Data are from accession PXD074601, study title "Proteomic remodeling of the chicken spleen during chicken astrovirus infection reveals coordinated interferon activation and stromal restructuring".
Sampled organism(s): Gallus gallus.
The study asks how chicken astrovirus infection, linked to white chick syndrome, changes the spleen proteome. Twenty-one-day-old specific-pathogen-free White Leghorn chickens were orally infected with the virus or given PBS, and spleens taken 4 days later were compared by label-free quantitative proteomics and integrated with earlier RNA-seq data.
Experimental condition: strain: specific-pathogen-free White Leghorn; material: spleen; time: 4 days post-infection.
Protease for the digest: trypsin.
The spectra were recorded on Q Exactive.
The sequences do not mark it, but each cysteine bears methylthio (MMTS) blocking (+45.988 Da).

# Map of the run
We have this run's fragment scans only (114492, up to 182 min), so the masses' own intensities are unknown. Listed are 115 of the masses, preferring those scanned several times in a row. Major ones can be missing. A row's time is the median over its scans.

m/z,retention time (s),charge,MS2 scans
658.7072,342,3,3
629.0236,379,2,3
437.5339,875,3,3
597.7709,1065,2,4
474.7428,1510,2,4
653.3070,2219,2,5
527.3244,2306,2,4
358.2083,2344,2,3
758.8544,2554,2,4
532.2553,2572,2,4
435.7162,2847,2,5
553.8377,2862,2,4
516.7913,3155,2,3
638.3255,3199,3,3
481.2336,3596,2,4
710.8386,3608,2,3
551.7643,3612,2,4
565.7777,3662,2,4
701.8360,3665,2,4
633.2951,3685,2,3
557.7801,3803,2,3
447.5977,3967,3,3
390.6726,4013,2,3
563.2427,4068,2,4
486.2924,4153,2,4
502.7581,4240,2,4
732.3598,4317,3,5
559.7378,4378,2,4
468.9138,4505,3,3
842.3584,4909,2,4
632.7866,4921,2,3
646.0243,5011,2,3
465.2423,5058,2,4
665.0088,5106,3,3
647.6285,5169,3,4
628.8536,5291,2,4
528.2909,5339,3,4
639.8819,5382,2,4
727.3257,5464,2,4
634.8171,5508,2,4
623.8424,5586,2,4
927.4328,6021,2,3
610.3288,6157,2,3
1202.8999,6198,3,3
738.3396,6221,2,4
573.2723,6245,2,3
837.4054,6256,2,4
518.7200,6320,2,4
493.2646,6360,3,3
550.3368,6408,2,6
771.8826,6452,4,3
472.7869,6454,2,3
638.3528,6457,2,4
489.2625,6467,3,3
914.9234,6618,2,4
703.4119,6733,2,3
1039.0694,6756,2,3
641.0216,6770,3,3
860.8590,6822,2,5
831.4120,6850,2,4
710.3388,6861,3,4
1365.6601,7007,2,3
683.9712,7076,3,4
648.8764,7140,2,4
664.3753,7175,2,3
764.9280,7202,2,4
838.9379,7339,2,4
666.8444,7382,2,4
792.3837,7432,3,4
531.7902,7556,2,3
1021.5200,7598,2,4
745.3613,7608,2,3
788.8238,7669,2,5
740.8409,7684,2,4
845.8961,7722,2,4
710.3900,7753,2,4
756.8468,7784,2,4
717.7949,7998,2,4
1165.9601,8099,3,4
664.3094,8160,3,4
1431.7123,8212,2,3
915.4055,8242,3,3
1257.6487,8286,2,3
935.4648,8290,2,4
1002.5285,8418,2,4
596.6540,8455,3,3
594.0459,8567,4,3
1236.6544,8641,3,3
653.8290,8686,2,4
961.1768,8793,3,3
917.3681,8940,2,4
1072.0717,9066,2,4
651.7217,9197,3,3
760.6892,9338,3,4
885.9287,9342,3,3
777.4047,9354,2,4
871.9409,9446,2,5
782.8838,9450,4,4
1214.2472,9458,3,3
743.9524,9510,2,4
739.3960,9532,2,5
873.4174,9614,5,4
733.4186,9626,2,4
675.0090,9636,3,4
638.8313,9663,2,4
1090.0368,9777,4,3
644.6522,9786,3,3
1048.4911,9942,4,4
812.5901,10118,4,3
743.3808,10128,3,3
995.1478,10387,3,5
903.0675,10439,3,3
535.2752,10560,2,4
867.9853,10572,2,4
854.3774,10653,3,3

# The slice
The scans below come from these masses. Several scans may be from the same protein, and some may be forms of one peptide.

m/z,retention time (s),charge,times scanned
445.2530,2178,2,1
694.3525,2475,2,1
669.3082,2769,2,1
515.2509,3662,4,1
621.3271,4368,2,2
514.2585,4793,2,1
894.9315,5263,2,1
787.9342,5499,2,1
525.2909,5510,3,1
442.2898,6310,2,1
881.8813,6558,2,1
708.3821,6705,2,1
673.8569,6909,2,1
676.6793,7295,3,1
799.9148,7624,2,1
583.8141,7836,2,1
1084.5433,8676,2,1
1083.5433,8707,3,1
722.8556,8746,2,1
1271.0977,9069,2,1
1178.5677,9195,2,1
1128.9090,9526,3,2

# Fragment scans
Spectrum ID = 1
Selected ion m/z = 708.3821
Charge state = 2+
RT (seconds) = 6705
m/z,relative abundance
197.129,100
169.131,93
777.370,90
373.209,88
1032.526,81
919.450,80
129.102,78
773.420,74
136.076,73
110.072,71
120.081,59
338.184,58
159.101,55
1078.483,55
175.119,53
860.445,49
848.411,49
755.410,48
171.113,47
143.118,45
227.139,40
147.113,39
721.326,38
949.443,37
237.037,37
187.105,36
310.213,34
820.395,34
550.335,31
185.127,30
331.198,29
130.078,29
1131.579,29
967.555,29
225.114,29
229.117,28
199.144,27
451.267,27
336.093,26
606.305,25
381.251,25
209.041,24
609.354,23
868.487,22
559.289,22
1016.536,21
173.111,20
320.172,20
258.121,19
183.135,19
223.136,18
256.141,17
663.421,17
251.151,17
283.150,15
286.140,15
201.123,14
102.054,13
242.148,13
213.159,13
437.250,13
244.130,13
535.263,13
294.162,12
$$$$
Ranked matches:
#1 GILDGVSPPTFPSK at M+1 0.99
Protein: ADP-ribosylhydrolase ARH1 (ADPRH, A0A8V0XTA2)
Peak assignments: [(120.081, "immonium F"), (129.102, "y1-H2O"), (143.118, "a2"), (147.113, "y1"), (171.113, "b2"), (331.198, "y3"), (755.410, "y7-H2O"), (773.420, "y7"), (860.445, "y8"), (1016.536, "y10")]

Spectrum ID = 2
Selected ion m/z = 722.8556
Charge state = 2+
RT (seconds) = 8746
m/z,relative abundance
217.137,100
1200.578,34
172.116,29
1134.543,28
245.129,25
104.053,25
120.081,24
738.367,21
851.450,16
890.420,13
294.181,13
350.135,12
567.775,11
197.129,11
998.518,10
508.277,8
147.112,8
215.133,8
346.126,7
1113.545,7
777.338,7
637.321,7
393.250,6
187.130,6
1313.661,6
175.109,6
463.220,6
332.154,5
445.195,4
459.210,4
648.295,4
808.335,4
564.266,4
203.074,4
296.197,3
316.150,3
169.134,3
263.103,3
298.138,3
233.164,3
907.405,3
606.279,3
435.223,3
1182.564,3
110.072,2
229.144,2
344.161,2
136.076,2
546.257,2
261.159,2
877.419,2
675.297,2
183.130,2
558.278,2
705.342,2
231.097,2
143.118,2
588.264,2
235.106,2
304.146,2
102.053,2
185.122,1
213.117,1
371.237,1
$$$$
Ranked matches:
#1 MLSDFLTEDVFK 0.99
Protein: Aminopeptidase Ey (ANPEP, O57579)
Peak assignments: [(104.053, "immonium M"), (120.081, "immonium F"), (147.112, "y1"), (217.137, "a2"), (231.097, "int. TE"), (233.164, "int. FL-CO"), (235.106, "int. DF-CO"), (245.129, "b2"), (261.159, "int. FL"), (263.103, "int. DF"), (294.181, "y2"), (298.138, "int. LSD-H2O"), (316.150, "int. LSD"), (346.126, "int. TED"), (350.135, "int. SDF"), (393.250, "y3"), (445.195, "int. TEDV"), (459.210, "int. LTED"), (463.220, "int. LSDF"), (508.277, "y4"), (637.321, "y5"), (738.367, "y6"), (851.450, "y7"), (998.518, "y8"), (1113.545, "y9"), (1182.564, "y10-H2O"), (1200.578, "y10"), (1313.661, "y11")]

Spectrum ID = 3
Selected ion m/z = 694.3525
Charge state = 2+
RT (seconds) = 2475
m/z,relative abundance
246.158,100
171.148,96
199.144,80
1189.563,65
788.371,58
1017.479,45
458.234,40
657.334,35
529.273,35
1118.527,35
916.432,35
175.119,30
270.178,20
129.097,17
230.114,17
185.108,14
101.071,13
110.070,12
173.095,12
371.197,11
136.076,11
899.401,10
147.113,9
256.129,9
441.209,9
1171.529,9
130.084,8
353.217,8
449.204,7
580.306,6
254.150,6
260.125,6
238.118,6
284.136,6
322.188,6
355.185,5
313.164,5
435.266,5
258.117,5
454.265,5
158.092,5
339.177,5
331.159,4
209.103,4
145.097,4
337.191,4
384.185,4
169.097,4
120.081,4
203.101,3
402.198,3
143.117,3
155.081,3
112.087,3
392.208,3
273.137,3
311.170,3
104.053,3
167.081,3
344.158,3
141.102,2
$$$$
Ranked matches:
#1 VVATTQMQAPDAR 0.99
Protein: Aminopeptidase Ey (ANPEP, O57579)
Peak assignments: [(101.071, "immonium Q"), (104.053, "immonium M"), (112.087, "immonium R-NH3"), (141.102, "int. AP-CO"), (158.092, "y1-NH3"), (169.097, "int. AP"), (171.148, "a2"), (175.119, "y1"), (199.144, "b2"), (203.101, "int. TT"), (230.114, "int. TQ"), (246.158, "y2"), (270.178, "b3"), (331.159, "int. TTQ"), (344.158, "y3-NH3"), (353.217, "b4-H2O"), (402.198, "int. ATTQ"), (441.209, "y4-NH3"), (454.265, "b5-H2O"), (458.234, "y4"), (529.273, "y5"), (657.334, "y6"), (788.371, "y7"), (899.401, "y8-NH3"), (916.432, "y8"), (1017.479, "y9"), (1118.527, "y10"), (1189.563, "y11")]

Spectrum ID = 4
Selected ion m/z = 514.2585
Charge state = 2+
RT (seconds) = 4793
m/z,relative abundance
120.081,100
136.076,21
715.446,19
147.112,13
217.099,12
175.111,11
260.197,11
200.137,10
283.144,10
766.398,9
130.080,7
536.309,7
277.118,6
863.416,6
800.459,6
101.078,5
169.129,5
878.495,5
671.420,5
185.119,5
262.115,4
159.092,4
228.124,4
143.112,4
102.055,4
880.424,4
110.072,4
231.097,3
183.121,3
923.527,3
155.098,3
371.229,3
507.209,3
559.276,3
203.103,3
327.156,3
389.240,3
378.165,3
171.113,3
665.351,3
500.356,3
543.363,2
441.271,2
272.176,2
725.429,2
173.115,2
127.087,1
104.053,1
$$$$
Ranked matches:
#1 FNTEFELK 0.99
Protein: Aminopeptidase Ey (ANPEP, O57579)
Peak assignments: [(102.055, "immonium E"), (120.081, "immonium F"), (147.112, "y1"), (203.103, "int. TE-CO"), (231.097, "int. TE"), (260.197, "y2"), (262.115, "b2"), (277.118, "int. EF"), (371.229, "y3-H2O"), (378.165, "int. TEF"), (389.240, "y3"), (507.209, "int. TEFE"), (536.309, "y4"), (665.351, "y5"), (766.398, "y6"), (863.416, "y7-NH3")]

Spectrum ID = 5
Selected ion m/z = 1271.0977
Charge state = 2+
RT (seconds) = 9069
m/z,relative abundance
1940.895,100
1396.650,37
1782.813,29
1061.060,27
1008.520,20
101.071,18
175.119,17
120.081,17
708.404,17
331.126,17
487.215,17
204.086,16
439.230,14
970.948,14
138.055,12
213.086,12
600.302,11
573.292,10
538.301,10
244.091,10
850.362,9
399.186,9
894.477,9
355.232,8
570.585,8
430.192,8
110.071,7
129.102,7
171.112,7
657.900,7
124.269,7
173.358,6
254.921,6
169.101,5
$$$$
Ranked matches:
#1 SDQVGLPDFNAGAMENWGLVTYR at M+1 0.99
Protein: Aminopeptidase Ey (ANPEP, O57579)
Peak assignments: [(101.071, "immonium Q"), (120.081, "immonium F"), (171.112, "int. GL"), (175.119, "y1"), (213.086, "int. PD"), (244.091, "int. DQ"), (331.126, "b3"), (430.192, "b4"), (439.230, "y3"), (487.215, "b5"), (538.301, "y4"), (600.302, "b6"), (708.404, "y6"), (894.477, "y7"), (970.948, "y17++"), (1008.520, "y8"), (1396.650, "y12"), (1940.895, "y17")]

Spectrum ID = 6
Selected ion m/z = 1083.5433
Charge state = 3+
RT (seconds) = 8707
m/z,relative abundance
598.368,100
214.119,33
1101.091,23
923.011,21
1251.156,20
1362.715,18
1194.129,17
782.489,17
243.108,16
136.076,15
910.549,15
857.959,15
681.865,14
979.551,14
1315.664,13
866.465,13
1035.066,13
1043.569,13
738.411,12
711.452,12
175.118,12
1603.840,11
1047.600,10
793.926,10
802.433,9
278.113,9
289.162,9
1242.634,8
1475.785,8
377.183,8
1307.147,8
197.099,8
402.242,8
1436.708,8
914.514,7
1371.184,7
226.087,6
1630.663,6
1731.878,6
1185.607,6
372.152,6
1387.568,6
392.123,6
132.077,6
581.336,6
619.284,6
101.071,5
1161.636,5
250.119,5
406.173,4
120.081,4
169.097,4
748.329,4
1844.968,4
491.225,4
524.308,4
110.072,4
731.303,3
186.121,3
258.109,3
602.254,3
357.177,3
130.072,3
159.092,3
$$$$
Ranked matches:
#1 VNYNQENWDQLLQQLSNNHQAIPVINR 0.99
Protein: Aminopeptidase Ey (ANPEP, O57579)
Peak assignments: [(101.071, "immonium Q"), (110.072, "immonium H"), (136.076, "immonium Y"), (159.092, "immonium W"), (175.118, "y1"), (186.121, "a2"), (214.119, "b2"), (243.108, "int. NQ"), (250.119, "int. NY-CO"), (258.109, "int. QE"), (278.113, "int. NY"), (289.162, "y2"), (357.177, "int. DQL"), (372.152, "int. NQE"), (377.183, "b3"), (402.242, "y3"), (406.173, "int. YNQ"), (491.225, "b4"), (524.308, "y9++"), (581.336, "y10++"), (598.368, "y5"), (602.254, "b5-NH3"), (619.284, "b5"), (681.865, "y12++"), (711.452, "y6"), (731.303, "b6-NH3"), (738.411, "y13++"), (748.329, "b6"), (782.489, "y7"), (793.926, "y14-NH3++"), (802.433, "y14++"), (857.959, "y15-NH3++"), (866.465, "y15++"), (910.549, "y8"), (923.011, "y16++"), (979.551, "y17++"), (1035.066, "y18-NH3++"), (1043.569, "y18++"), (1047.600, "y9"), (1101.091, "y19++"), (1161.636, "y10"), (1185.607, "y20-NH3++"), (1194.129, "y20++"), (1242.634, "y21-NH3++"), (1251.156, "y21++"), (1307.147, "y22-NH3++"), (1315.664, "y22++"), (1362.715, "y12"), (1371.184, "y23-NH3++"), (1436.708, "y24++"), (1475.785, "y13")]

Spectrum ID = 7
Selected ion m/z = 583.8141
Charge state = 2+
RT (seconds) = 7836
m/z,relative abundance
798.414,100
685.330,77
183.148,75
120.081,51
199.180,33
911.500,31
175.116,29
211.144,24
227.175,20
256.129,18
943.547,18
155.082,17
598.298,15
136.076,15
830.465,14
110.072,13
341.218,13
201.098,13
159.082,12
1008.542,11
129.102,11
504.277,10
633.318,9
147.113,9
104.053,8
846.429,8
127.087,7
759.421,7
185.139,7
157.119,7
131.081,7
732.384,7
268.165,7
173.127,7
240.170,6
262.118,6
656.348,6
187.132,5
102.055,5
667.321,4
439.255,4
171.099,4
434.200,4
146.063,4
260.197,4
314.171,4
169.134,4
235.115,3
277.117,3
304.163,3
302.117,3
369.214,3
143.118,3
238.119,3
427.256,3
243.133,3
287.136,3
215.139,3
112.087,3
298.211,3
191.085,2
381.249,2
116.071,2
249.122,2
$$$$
Ranked matches:
#1 TGPILSFFER 0.99
Protein: Aminopeptidase Ey (ANPEP, O57579)
Peak assignments: [(102.055, "immonium E"), (112.087, "immonium R-NH3"), (120.081, "immonium F"), (127.087, "int. GP-CO"), (131.081, "a2"), (155.082, "int. GP"), (175.116, "y1"), (183.148, "int. PI-CO"), (199.180, "int. IL-CO"), (211.144, "int. PI"), (227.175, "int. IL"), (238.119, "b3-H2O"), (249.122, "int. FE-CO"), (256.129, "b3"), (268.165, "int. GPI"), (277.117, "int. FE"), (287.136, "y2-NH3"), (304.163, "y2"), (341.218, "a4"), (369.214, "b4"), (381.249, "int. GPIL"), (434.200, "y3-NH3"), (598.298, "y4"), (667.321, "y5-H2O"), (685.330, "y5"), (798.414, "y6"), (911.500, "y7"), (1008.542, "y8")]

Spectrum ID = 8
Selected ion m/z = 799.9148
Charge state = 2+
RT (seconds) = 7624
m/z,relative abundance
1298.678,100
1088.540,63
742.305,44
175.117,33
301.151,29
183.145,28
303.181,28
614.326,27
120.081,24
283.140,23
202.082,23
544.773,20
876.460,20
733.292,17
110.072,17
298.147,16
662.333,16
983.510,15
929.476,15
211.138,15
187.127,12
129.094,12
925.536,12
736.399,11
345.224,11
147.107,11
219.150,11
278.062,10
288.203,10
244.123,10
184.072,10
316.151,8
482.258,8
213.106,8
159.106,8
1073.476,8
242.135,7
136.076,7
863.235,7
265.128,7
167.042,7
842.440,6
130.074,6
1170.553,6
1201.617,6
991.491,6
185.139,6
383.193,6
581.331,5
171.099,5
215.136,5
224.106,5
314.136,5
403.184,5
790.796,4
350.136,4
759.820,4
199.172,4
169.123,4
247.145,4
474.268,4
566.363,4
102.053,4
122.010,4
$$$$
Ranked matches:
#1 NSVPLPDTIGAIMDR 0.99
Protein: a variant or close relative of Aminopeptidase Ey (ANPEP, O57579)
Peak assignments: [(175.117, "y1"), (184.072, "b2-H2O"), (202.082, "b2"), (283.140, "b3-H2O"), (301.151, "b3"), (314.136, "int. PDT"), (544.773, "y10++"), (662.333, "y6"), (876.460, "y8"), (991.491, "y9"), (1088.540, "y10"), (1201.617, "y11"), (1298.678, "y12")]

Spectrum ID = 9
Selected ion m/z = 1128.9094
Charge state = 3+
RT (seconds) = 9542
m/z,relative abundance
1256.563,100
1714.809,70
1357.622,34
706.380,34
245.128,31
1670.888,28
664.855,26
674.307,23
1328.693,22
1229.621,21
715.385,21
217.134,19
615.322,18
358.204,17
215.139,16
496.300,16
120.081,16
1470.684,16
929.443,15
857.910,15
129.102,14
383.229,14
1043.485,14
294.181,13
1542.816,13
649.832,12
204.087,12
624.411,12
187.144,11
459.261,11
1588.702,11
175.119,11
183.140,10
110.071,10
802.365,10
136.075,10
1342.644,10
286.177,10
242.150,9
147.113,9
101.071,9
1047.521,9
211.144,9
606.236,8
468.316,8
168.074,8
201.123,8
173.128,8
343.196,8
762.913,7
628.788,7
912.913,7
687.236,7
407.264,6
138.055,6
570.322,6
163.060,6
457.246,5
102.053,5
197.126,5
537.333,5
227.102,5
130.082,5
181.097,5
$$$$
Ranked matches:
#1 LPTALKPESYEVTLQPFLTPDDNNMYIFK 0.99
Protein: Aminopeptidase Ey (ANPEP, O57579)
Peak assignments: [(101.071, "immonium Q"), (102.053, "immonium E"), (120.081, "immonium F"), (129.102, "y1-H2O"), (136.075, "immonium Y"), (147.113, "y1"), (173.128, "int. VT-CO"), (187.144, "int. TL-CO"), (197.126, "int. TL-H2O"), (201.123, "int. VT"), (211.144, "b2"), (215.139, "int. TL"), (217.134, "int. PF-CO"), (227.102, "int. PE"), (242.150, "int. LQ"), (245.128, "int. PF"), (286.177, "int. TAL"), (294.181, "y2"), (343.196, "int. TLQ"), (383.229, "b4"), (407.264, "y3"), (459.261, "int. PFLT"), (570.322, "y4"), (606.236, "int. PESYE"), (615.322, "b11++"), (624.411, "b6"), (628.788, "y10++"), (664.855, "b12++"), (687.236, "int. PDDNNM"), (706.380, "b13-H2O++"), (715.385, "b13++"), (762.913, "b14-H2O++"), (857.910, "y14++"), (929.443, "y7"), (1229.621, "b11"), (1256.563, "y10"), (1328.693, "b12"), (1357.622, "y11"), (1470.684, "y12"), (1542.816, "b14"), (1670.888, "b15"), (1714.809, "y14")]

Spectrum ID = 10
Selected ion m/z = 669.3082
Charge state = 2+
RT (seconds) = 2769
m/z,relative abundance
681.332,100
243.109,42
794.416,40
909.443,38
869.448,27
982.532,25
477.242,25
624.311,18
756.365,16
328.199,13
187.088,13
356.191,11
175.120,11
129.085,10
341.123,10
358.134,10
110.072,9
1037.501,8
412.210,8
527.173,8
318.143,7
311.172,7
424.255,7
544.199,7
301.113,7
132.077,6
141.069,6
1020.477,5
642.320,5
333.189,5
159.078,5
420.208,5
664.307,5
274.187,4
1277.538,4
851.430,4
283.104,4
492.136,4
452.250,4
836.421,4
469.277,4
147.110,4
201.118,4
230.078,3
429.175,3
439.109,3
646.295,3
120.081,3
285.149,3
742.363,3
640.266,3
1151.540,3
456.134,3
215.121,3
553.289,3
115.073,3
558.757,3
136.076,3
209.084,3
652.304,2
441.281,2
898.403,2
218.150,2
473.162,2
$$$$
Ranked matches:
#1 ADNQDIGFGSGTR 0.99
Protein: Aminopeptidase Ey (ANPEP, O57579)
Peak assignments: [(120.081, "immonium F"), (159.078, "a2"), (175.120, "y1"), (230.078, "int. DN"), (243.109, "int. NQ"), (283.104, "b3-H2O"), (301.113, "b3"), (333.189, "y3"), (358.134, "int. DNQ"), (429.175, "b4"), (473.162, "int. DNQD"), (477.242, "y5"), (527.173, "b5-NH3"), (544.199, "b5"), (624.311, "y6"), (664.307, "y7-NH3"), (681.332, "y7"), (794.416, "y8"), (909.443, "y9"), (1020.477, "y10-NH3"), (1037.501, "y10"), (1151.540, "y11")]

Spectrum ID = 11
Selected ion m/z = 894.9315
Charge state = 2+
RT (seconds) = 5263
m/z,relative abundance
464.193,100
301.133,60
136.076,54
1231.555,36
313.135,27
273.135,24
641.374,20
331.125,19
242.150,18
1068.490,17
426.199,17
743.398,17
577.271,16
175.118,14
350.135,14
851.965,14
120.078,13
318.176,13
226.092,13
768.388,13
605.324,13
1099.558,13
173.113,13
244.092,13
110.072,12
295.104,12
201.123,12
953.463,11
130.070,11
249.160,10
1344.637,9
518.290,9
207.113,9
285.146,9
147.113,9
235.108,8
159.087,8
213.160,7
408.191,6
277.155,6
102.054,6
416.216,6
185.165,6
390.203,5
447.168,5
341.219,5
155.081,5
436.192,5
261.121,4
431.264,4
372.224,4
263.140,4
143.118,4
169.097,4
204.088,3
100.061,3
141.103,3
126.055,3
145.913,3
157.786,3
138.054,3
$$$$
Ranked matches:
#1 ENSLLYDNAYSSIGNK at M+1 0.99
Protein: Aminopeptidase Ey (ANPEP, O57579)
Peak assignments: [(102.054, "a1"), (136.076, "immonium Y"), (147.113, "y1"), (244.092, "b2"), (318.176, "y3"), (331.125, "b3"), (426.199, "b4-H2O"), (431.264, "y4"), (518.290, "y5"), (605.324, "y6"), (768.388, "y7"), (953.463, "y9"), (1068.490, "y10"), (1231.555, "y11"), (1344.637, "y12")]

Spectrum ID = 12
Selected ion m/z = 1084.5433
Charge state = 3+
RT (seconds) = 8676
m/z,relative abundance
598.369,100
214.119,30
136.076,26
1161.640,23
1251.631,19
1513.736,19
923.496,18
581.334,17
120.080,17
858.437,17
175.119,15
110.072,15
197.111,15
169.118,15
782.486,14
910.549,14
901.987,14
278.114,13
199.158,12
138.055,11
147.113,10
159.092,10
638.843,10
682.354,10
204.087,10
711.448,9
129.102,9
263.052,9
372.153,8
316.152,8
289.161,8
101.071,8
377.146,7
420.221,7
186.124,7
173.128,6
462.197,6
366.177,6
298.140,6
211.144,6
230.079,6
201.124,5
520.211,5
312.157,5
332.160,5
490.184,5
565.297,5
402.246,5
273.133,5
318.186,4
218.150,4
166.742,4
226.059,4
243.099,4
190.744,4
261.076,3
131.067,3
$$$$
Ranked matches:
#1 VNYNQENWDQLLQQLSN[Deamidated]NHQAIPVINR at M+2 0.80
#2 VNYNQENWDQLLQQLSNN[Deamidated]HQAIPVINR at M+2 0.10
Protein: Aminopeptidase Ey (ANPEP, O57579)
Peak assignments for the first candidate: [(101.071, "immonium Q"), (110.072, "immonium H"), (136.076, "immonium Y"), (159.092, "immonium W"), (173.128, "int. LS-CO"), (175.119, "y1"), (186.124, "a2"), (201.124, "int. LS"), (211.144, "int. IP"), (214.119, "b2"), (230.079, "int. N[Deamidated]N"), (278.114, "int. NY"), (289.161, "y2"), (298.140, "int. LSN[Deamidated]-H2O"), (316.152, "int. LSN[Deamidated]"), (372.153, "int. NQE"), (402.246, "y3"), (520.211, "int. NYNQ"), (581.334, "y10++"), (598.369, "y5"), (638.843, "y11++"), (682.354, "y12++"), (711.448, "y6"), (782.486, "y7"), (858.437, "y15-NH3++"), (910.549, "y8"), (923.496, "y16++"), (1161.640, "y10"), (1251.631, "y21++")]

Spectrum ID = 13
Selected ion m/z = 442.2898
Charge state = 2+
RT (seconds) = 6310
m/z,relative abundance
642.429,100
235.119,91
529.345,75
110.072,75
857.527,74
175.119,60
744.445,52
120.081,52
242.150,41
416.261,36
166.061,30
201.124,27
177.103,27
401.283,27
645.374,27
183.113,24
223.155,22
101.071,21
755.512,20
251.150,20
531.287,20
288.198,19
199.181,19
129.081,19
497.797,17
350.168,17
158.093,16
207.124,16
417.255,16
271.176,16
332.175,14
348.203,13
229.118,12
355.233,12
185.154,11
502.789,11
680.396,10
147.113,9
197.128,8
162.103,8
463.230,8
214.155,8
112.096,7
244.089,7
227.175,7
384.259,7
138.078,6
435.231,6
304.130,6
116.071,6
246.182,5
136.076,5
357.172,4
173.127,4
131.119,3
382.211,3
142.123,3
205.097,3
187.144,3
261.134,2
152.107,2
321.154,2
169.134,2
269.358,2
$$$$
Ranked matches:
#1 GAILQLLR 0.99
Protein: NADH dehydrogenase [ubiquinone] 1 alpha subcomplex subunit 12 (NDUFA12, A0A8V0Y6X8)
Peak assignments: [(101.071, "a2"), (158.093, "y1-NH3"), (175.119, "y1"), (214.155, "a3"), (242.150, "b3"), (271.176, "y2-NH3"), (288.198, "y2"), (355.233, "b4"), (384.259, "y3-NH3"), (401.283, "y3"), (529.345, "y4"), (642.429, "y5"), (755.512, "y6")]

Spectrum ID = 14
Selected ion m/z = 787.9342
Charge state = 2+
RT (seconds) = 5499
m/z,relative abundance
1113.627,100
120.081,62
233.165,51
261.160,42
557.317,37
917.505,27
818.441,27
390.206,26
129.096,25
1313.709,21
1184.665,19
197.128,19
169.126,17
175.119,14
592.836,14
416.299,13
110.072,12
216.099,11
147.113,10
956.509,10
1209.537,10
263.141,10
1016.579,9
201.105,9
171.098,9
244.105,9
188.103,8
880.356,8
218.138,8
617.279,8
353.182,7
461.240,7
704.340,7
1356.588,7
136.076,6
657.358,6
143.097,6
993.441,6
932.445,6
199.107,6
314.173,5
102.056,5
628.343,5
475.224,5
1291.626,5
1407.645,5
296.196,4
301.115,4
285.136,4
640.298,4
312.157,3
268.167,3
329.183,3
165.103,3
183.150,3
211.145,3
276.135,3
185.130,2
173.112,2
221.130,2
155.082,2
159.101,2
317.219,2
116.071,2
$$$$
Ranked matches:
#1 FLEAPVVSEADKLR at M+1 0.99
Protein: Aminopeptidase Ey (ANPEP, O57579)
Peak assignments: [(102.056, "immonium E"), (120.081, "immonium F"), (175.119, "y1"), (197.128, "int. PV"), (233.165, "a2"), (261.160, "b2"), (268.167, "int. APV"), (296.196, "int. PVV"), (314.173, "int. LEA"), (390.206, "b3"), (416.299, "y3"), (461.240, "b4"), (557.317, "y10++"), (592.836, "y11++"), (657.358, "b6"), (818.441, "y7"), (917.505, "y8"), (1016.579, "y9"), (1113.627, "y10"), (1184.665, "y11"), (1313.709, "y12")]

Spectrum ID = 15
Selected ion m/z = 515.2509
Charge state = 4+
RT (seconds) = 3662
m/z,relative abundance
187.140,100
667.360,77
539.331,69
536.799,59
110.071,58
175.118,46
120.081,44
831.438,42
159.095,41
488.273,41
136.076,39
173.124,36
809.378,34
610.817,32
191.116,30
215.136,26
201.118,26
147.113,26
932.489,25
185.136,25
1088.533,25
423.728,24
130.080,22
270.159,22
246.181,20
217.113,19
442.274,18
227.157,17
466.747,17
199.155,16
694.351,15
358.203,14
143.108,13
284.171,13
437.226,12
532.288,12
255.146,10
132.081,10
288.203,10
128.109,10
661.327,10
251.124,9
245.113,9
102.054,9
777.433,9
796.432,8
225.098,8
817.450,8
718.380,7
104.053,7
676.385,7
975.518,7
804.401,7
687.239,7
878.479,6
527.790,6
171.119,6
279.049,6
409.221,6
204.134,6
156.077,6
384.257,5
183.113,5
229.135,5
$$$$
Ranked matches:
#1 WLHSMTDDPPTTHPPVAR 0.99
Protein: NADH dehydrogenase [ubiquinone] 1 alpha subcomplex subunit 12 (NDUFA12, A0A8V0Y6X8)
Peak assignments: [(104.053, "immonium M"), (110.071, "immonium H"), (175.118, "y1"), (358.203, "y10+++"), (437.226, "b3"), (442.274, "y4"), (488.273, "y9++"), (527.790, "y10-H2O++"), (536.799, "y10++"), (539.331, "y5"), (676.385, "y6"), (777.433, "y7"), (878.479, "y8"), (975.518, "y9")]

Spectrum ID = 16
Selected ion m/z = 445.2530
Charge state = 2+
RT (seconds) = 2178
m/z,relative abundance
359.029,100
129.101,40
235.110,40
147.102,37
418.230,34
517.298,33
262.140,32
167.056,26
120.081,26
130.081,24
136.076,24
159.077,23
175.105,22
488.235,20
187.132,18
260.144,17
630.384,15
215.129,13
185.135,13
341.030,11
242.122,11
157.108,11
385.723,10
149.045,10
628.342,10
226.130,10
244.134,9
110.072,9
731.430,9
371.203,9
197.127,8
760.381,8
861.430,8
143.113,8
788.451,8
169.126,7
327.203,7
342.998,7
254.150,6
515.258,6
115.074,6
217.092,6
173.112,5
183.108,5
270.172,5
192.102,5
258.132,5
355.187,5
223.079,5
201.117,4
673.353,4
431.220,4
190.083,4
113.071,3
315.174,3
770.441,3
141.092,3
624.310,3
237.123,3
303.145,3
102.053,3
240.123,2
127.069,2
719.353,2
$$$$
Ranked matches:
#1 TGTLVGVDK 0.99
Protein: NADH dehydrogenase [ubiquinone] 1 alpha subcomplex subunit 12 (NDUFA12, A0A8V0Y6X8)
Peak assignments: [(129.101, "y1-H2O"), (159.077, "b2"), (262.140, "y2"), (385.723, "y8-H2O++"), (418.230, "y4"), (517.298, "y5"), (630.384, "y6"), (731.430, "y7"), (770.441, "y8-H2O"), (788.451, "y8")]

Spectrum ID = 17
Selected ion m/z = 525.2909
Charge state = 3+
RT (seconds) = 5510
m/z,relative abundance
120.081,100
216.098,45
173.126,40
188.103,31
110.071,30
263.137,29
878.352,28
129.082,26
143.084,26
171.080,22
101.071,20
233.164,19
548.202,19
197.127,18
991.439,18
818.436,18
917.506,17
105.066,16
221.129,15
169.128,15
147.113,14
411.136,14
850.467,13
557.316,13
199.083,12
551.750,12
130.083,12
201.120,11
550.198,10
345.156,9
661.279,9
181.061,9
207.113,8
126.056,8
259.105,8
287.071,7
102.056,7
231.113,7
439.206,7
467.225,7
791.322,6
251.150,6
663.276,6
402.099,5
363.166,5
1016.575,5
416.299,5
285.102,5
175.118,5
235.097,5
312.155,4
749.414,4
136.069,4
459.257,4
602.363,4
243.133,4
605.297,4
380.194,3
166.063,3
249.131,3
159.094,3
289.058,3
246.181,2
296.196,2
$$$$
Ranked matches:
#1 FLEAPVVSEADKLR 0.99
Protein: Aminopeptidase Ey (ANPEP, O57579)
Peak assignments: [(102.056, "immonium E"), (120.081, "immonium F"), (175.118, "y1"), (233.164, "a2"), (296.196, "int. PVV"), (416.299, "y3"), (459.257, "y8++"), (557.316, "y10++"), (602.363, "y5"), (818.436, "y7"), (917.506, "y8"), (1016.575, "y9")]

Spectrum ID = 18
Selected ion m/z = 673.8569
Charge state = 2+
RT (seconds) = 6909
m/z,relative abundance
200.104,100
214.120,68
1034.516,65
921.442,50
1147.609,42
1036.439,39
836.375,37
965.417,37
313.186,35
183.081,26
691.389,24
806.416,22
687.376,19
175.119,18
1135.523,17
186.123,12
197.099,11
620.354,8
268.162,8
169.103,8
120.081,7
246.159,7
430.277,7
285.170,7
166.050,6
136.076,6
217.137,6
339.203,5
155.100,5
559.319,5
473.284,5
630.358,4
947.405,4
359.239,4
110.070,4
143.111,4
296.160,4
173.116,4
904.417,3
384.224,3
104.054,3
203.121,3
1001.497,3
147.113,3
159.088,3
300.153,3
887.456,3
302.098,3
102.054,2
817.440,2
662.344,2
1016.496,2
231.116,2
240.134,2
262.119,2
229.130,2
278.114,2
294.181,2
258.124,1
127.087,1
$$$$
Ranked matches:
#1 AQIIDDAFNLAR 0.99
Protein: Aminopeptidase Ey (ANPEP, O57579)
Peak assignments: [(120.081, "immonium F"), (175.119, "y1"), (200.104, "b2"), (229.130, "y2-NH3"), (246.159, "y2"), (262.119, "int. FN"), (296.160, "b3-NH3"), (302.098, "int. DDA"), (313.186, "b3"), (359.239, "y3"), (473.284, "y4"), (620.354, "y5"), (691.389, "y6"), (806.416, "y7"), (904.417, "y8-NH3"), (921.442, "y8"), (1034.516, "y9"), (1147.609, "y10")]
Likely interfering peptide: VNVAECGAEALAR, charge 2, m/z 674.82; its peaks: b2 214.120, b4 384.224, y4 430.277, y5 559.319, y6 630.358, y7 687.376, y8 836.375, y9 965.417, y11 1135.523

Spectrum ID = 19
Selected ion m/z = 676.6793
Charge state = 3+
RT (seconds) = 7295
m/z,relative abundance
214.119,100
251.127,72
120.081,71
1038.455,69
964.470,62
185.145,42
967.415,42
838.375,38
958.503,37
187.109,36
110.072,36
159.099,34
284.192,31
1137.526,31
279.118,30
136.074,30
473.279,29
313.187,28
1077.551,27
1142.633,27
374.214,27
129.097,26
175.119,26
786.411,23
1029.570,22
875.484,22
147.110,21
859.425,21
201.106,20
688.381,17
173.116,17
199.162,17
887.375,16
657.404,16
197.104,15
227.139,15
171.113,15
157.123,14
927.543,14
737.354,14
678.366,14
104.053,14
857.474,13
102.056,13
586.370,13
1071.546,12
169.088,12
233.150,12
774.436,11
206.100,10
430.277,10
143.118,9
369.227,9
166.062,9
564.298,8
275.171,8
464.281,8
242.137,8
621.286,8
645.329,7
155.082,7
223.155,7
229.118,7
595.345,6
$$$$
Ranked matches:
#1 VSDDTVMHLATAEALVAAGR at M+1 0.99
Protein: ADP-ribosylhydrolase ARH1 (ADPRH, A0A8V0XTA2)
Peak assignments: [(102.056, "immonium E"), (104.053, "immonium M"), (110.072, "immonium H"), (175.119, "y1"), (187.109, "b2"), (374.214, "y4"), (473.279, "y5"), (586.370, "y6"), (621.286, "b12++"), (657.404, "y7"), (857.474, "y9"), (964.470, "y19++"), (1029.570, "y11"), (1142.633, "y12")]

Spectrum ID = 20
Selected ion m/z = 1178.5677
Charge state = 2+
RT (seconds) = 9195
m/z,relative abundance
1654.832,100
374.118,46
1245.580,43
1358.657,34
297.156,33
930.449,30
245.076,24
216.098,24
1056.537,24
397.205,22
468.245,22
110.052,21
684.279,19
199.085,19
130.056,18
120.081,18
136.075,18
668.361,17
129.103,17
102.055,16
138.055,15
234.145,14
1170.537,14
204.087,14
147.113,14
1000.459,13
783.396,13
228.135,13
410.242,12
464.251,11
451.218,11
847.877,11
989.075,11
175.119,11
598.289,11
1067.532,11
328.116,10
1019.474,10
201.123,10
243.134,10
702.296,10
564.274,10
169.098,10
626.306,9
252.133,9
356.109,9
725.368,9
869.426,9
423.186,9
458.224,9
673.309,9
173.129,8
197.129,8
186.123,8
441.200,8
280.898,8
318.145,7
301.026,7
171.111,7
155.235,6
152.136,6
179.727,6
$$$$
Ranked matches:
#1 EDEINTPAQISEVFDSIAYSK 0.99
Protein: Aminopeptidase Ey (ANPEP, O57579)
Peak assignments: [(102.055, "a1"), (120.081, "immonium F"), (129.103, "y1-H2O"), (136.075, "immonium Y"), (147.113, "y1"), (169.098, "int. PA"), (173.129, "int. IS-CO"), (201.123, "int. IS"), (216.098, "int. NT"), (228.135, "int. IN"), (234.145, "y2"), (243.134, "int. EI"), (245.076, "b2"), (297.156, "int. PAQ"), (356.109, "b3-H2O"), (374.118, "b3"), (397.205, "y3"), (410.242, "int. PAQI"), (451.218, "y4-NH3"), (458.224, "int. EINT"), (468.245, "y4"), (668.361, "y6"), (684.279, "b6-H2O"), (702.296, "b6"), (783.396, "y7"), (869.426, "y16-H2O++"), (930.449, "y8"), (1056.537, "y19++"), (1245.580, "y11"), (1358.657, "y12"), (1654.832, "y15")]

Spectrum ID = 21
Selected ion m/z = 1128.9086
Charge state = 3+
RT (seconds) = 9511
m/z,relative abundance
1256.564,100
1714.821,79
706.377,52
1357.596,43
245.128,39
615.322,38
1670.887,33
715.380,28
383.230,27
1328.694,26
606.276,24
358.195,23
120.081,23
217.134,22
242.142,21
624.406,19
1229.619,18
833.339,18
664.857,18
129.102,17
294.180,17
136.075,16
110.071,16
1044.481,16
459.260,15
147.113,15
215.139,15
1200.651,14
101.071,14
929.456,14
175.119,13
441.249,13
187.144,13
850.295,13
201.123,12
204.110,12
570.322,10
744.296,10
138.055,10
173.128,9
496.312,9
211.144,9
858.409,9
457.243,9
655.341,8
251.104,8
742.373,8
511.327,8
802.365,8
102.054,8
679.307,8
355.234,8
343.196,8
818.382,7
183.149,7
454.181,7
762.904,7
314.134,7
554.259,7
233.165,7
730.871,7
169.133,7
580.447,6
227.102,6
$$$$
Same precursor as scan 9. The peaks in common include that scan's b15, y1, y2, y4, y7, y10, y11 and y14.
Ranked matches:
#1 LPTALKPESYEVTLQPFLTPDDNNMYIFK 0.98
Protein: Aminopeptidase Ey (ANPEP, O57579)
Peak assignments: [(101.071, "immonium Q"), (102.054, "immonium E"), (120.081, "immonium F"), (129.102, "y1-H2O"), (136.075, "immonium Y"), (147.113, "y1"), (173.128, "int. VT-CO"), (183.149, "a2"), (187.144, "int. TL-CO"), (201.123, "int. VT"), (211.144, "b2"), (215.139, "int. TL"), (217.134, "int. PF-CO"), (227.102, "int. PE"), (245.128, "int. PF"), (251.104, "int. SY"), (294.180, "y2"), (314.134, "int. PES"), (343.196, "int. TLQ"), (355.234, "a4"), (383.230, "b4"), (459.260, "int. PFLT"), (496.312, "b5"), (570.322, "y4"), (615.322, "b11++"), (624.406, "b6"), (664.857, "b12++"), (679.307, "y11++"), (706.377, "b13-H2O++"), (715.380, "b13++"), (929.456, "y7"), (1044.481, "y8"), (1229.619, "b11"), (1256.564, "y10"), (1328.694, "b12"), (1357.596, "y11"), (1670.887, "b15"), (1714.821, "y14")]

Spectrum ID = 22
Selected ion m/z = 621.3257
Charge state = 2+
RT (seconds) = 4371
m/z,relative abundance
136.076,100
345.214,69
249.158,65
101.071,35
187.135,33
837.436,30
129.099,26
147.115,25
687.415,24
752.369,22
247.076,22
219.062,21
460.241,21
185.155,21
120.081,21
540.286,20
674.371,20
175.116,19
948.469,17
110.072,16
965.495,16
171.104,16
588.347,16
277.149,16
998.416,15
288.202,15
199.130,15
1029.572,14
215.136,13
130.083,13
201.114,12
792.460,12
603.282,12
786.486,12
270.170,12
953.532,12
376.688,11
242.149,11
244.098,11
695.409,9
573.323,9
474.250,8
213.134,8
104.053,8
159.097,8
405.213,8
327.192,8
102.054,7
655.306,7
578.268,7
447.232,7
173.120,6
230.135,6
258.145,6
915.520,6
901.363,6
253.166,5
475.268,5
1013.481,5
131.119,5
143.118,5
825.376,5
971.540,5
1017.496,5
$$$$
Ranked matches:
#1 YLQYTIDPTK 0.99
Protein: Aminopeptidase Ey (ANPEP, O57579)
Peak assignments: [(101.071, "immonium Q"), (136.076, "immonium Y"), (147.115, "y1"), (249.158, "a2"), (345.214, "y3"), (405.213, "b3"), (460.241, "y4"), (474.250, "y8-H2O++"), (573.323, "y5"), (674.371, "y6"), (837.436, "y7"), (948.469, "y8-NH3"), (965.495, "y8")]

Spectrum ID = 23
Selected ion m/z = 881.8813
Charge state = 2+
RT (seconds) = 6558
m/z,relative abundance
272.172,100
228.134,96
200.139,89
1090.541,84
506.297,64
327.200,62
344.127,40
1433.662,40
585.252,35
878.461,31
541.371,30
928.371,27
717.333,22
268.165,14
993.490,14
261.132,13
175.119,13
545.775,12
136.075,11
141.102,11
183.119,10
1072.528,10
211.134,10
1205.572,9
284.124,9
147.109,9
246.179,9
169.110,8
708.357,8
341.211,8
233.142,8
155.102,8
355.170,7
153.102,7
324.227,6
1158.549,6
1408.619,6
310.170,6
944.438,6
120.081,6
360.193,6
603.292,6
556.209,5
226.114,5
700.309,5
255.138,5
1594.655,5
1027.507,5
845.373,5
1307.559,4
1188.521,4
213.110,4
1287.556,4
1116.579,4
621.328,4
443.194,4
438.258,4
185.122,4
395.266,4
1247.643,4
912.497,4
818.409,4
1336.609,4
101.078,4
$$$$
Ranked matches:
#1 APGETCMDNALNLDPR 0.90
Protein: ADP-ribosylhydrolase ARH1 (ADPRH, A0A8V0XTA2)
Peak assignments: [(141.102, "a2"), (175.119, "y1"), (226.114, "b3"), (272.172, "y2"), (912.497, "y8"), (1027.507, "y9"), (1158.549, "y10"), (1307.559, "y11"), (1408.619, "y12"), (1594.655, "y14")]

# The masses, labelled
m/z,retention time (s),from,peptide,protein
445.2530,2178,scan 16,TGTLVGVDK,NDUFA12
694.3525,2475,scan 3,VVATTQMQAPDAR,ANPEP
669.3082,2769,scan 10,ADNQDIGFGSGTR,ANPEP
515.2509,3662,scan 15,WLHSMTDDPPTTHPPVAR,NDUFA12
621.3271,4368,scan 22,YLQYTIDPTK,ANPEP
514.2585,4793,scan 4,FNTEFELK,ANPEP
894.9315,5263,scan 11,ENSLLYDNAYSSIGNK at M+1,ANPEP
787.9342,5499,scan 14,FLEAPVVSEADKLR at M+1,ANPEP
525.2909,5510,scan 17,FLEAPVVSEADKLR,ANPEP
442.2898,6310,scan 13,GAILQLLR,NDUFA12
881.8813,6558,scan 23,APGETCMDNALNLDPR,ADPRH
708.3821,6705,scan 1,GILDGVSPPTFPSK at M+1,ADPRH
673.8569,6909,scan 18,AQIIDDAFNLAR,ANPEP
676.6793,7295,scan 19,VSDDTVMHLATAEALVAAGR at M+1,ADPRH
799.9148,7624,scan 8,NSVPLPDTIGAIMDR,a variant or close relative of ANPEP
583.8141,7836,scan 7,TGPILSFFER,ANPEP
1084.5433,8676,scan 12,VNYNQENWDQLLQQLSN[Deamidated]NHQAIPVINR at M+2 (uncertain),ANPEP
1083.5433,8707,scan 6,VNYNQENWDQLLQQLSNNHQAIPVINR,ANPEP
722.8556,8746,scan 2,MLSDFLTEDVFK,ANPEP
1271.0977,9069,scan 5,SDQVGLPDFNAGAMENWGLVTYR at M+1,ANPEP
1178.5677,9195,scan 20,EDEINTPAQISEVFDSIAYSK,ANPEP
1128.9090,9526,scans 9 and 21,LPTALKPESYEVTLQPFLTPDDNNMYIFK,ANPEP

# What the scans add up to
- Scans 1, 19 and 23: 3 peptides of ADP-ribosylhydrolase ARH1 (ADPRH, A0A8V0XTA2). These scans cover residues 88-107, 133-148 and 270-283 of its 385 residues.
- Scans 2, 3, 4, 5, 6, 7, 8, 9, 10, 11, 12, 14, 17, 18, 20, 21 and 22: 14 peptides of Aminopeptidase Ey (ANPEP, O57579) or of its close relatives.
- Scans 13, 15 and 16: 3 peptides of NADH dehydrogenase [ubiquinone] 1 alpha subcomplex subunit 12 (NDUFA12, A0A8V0Y6X8). These scans cover residues 23-30, 36-44 and 133-150 of its 189 residues.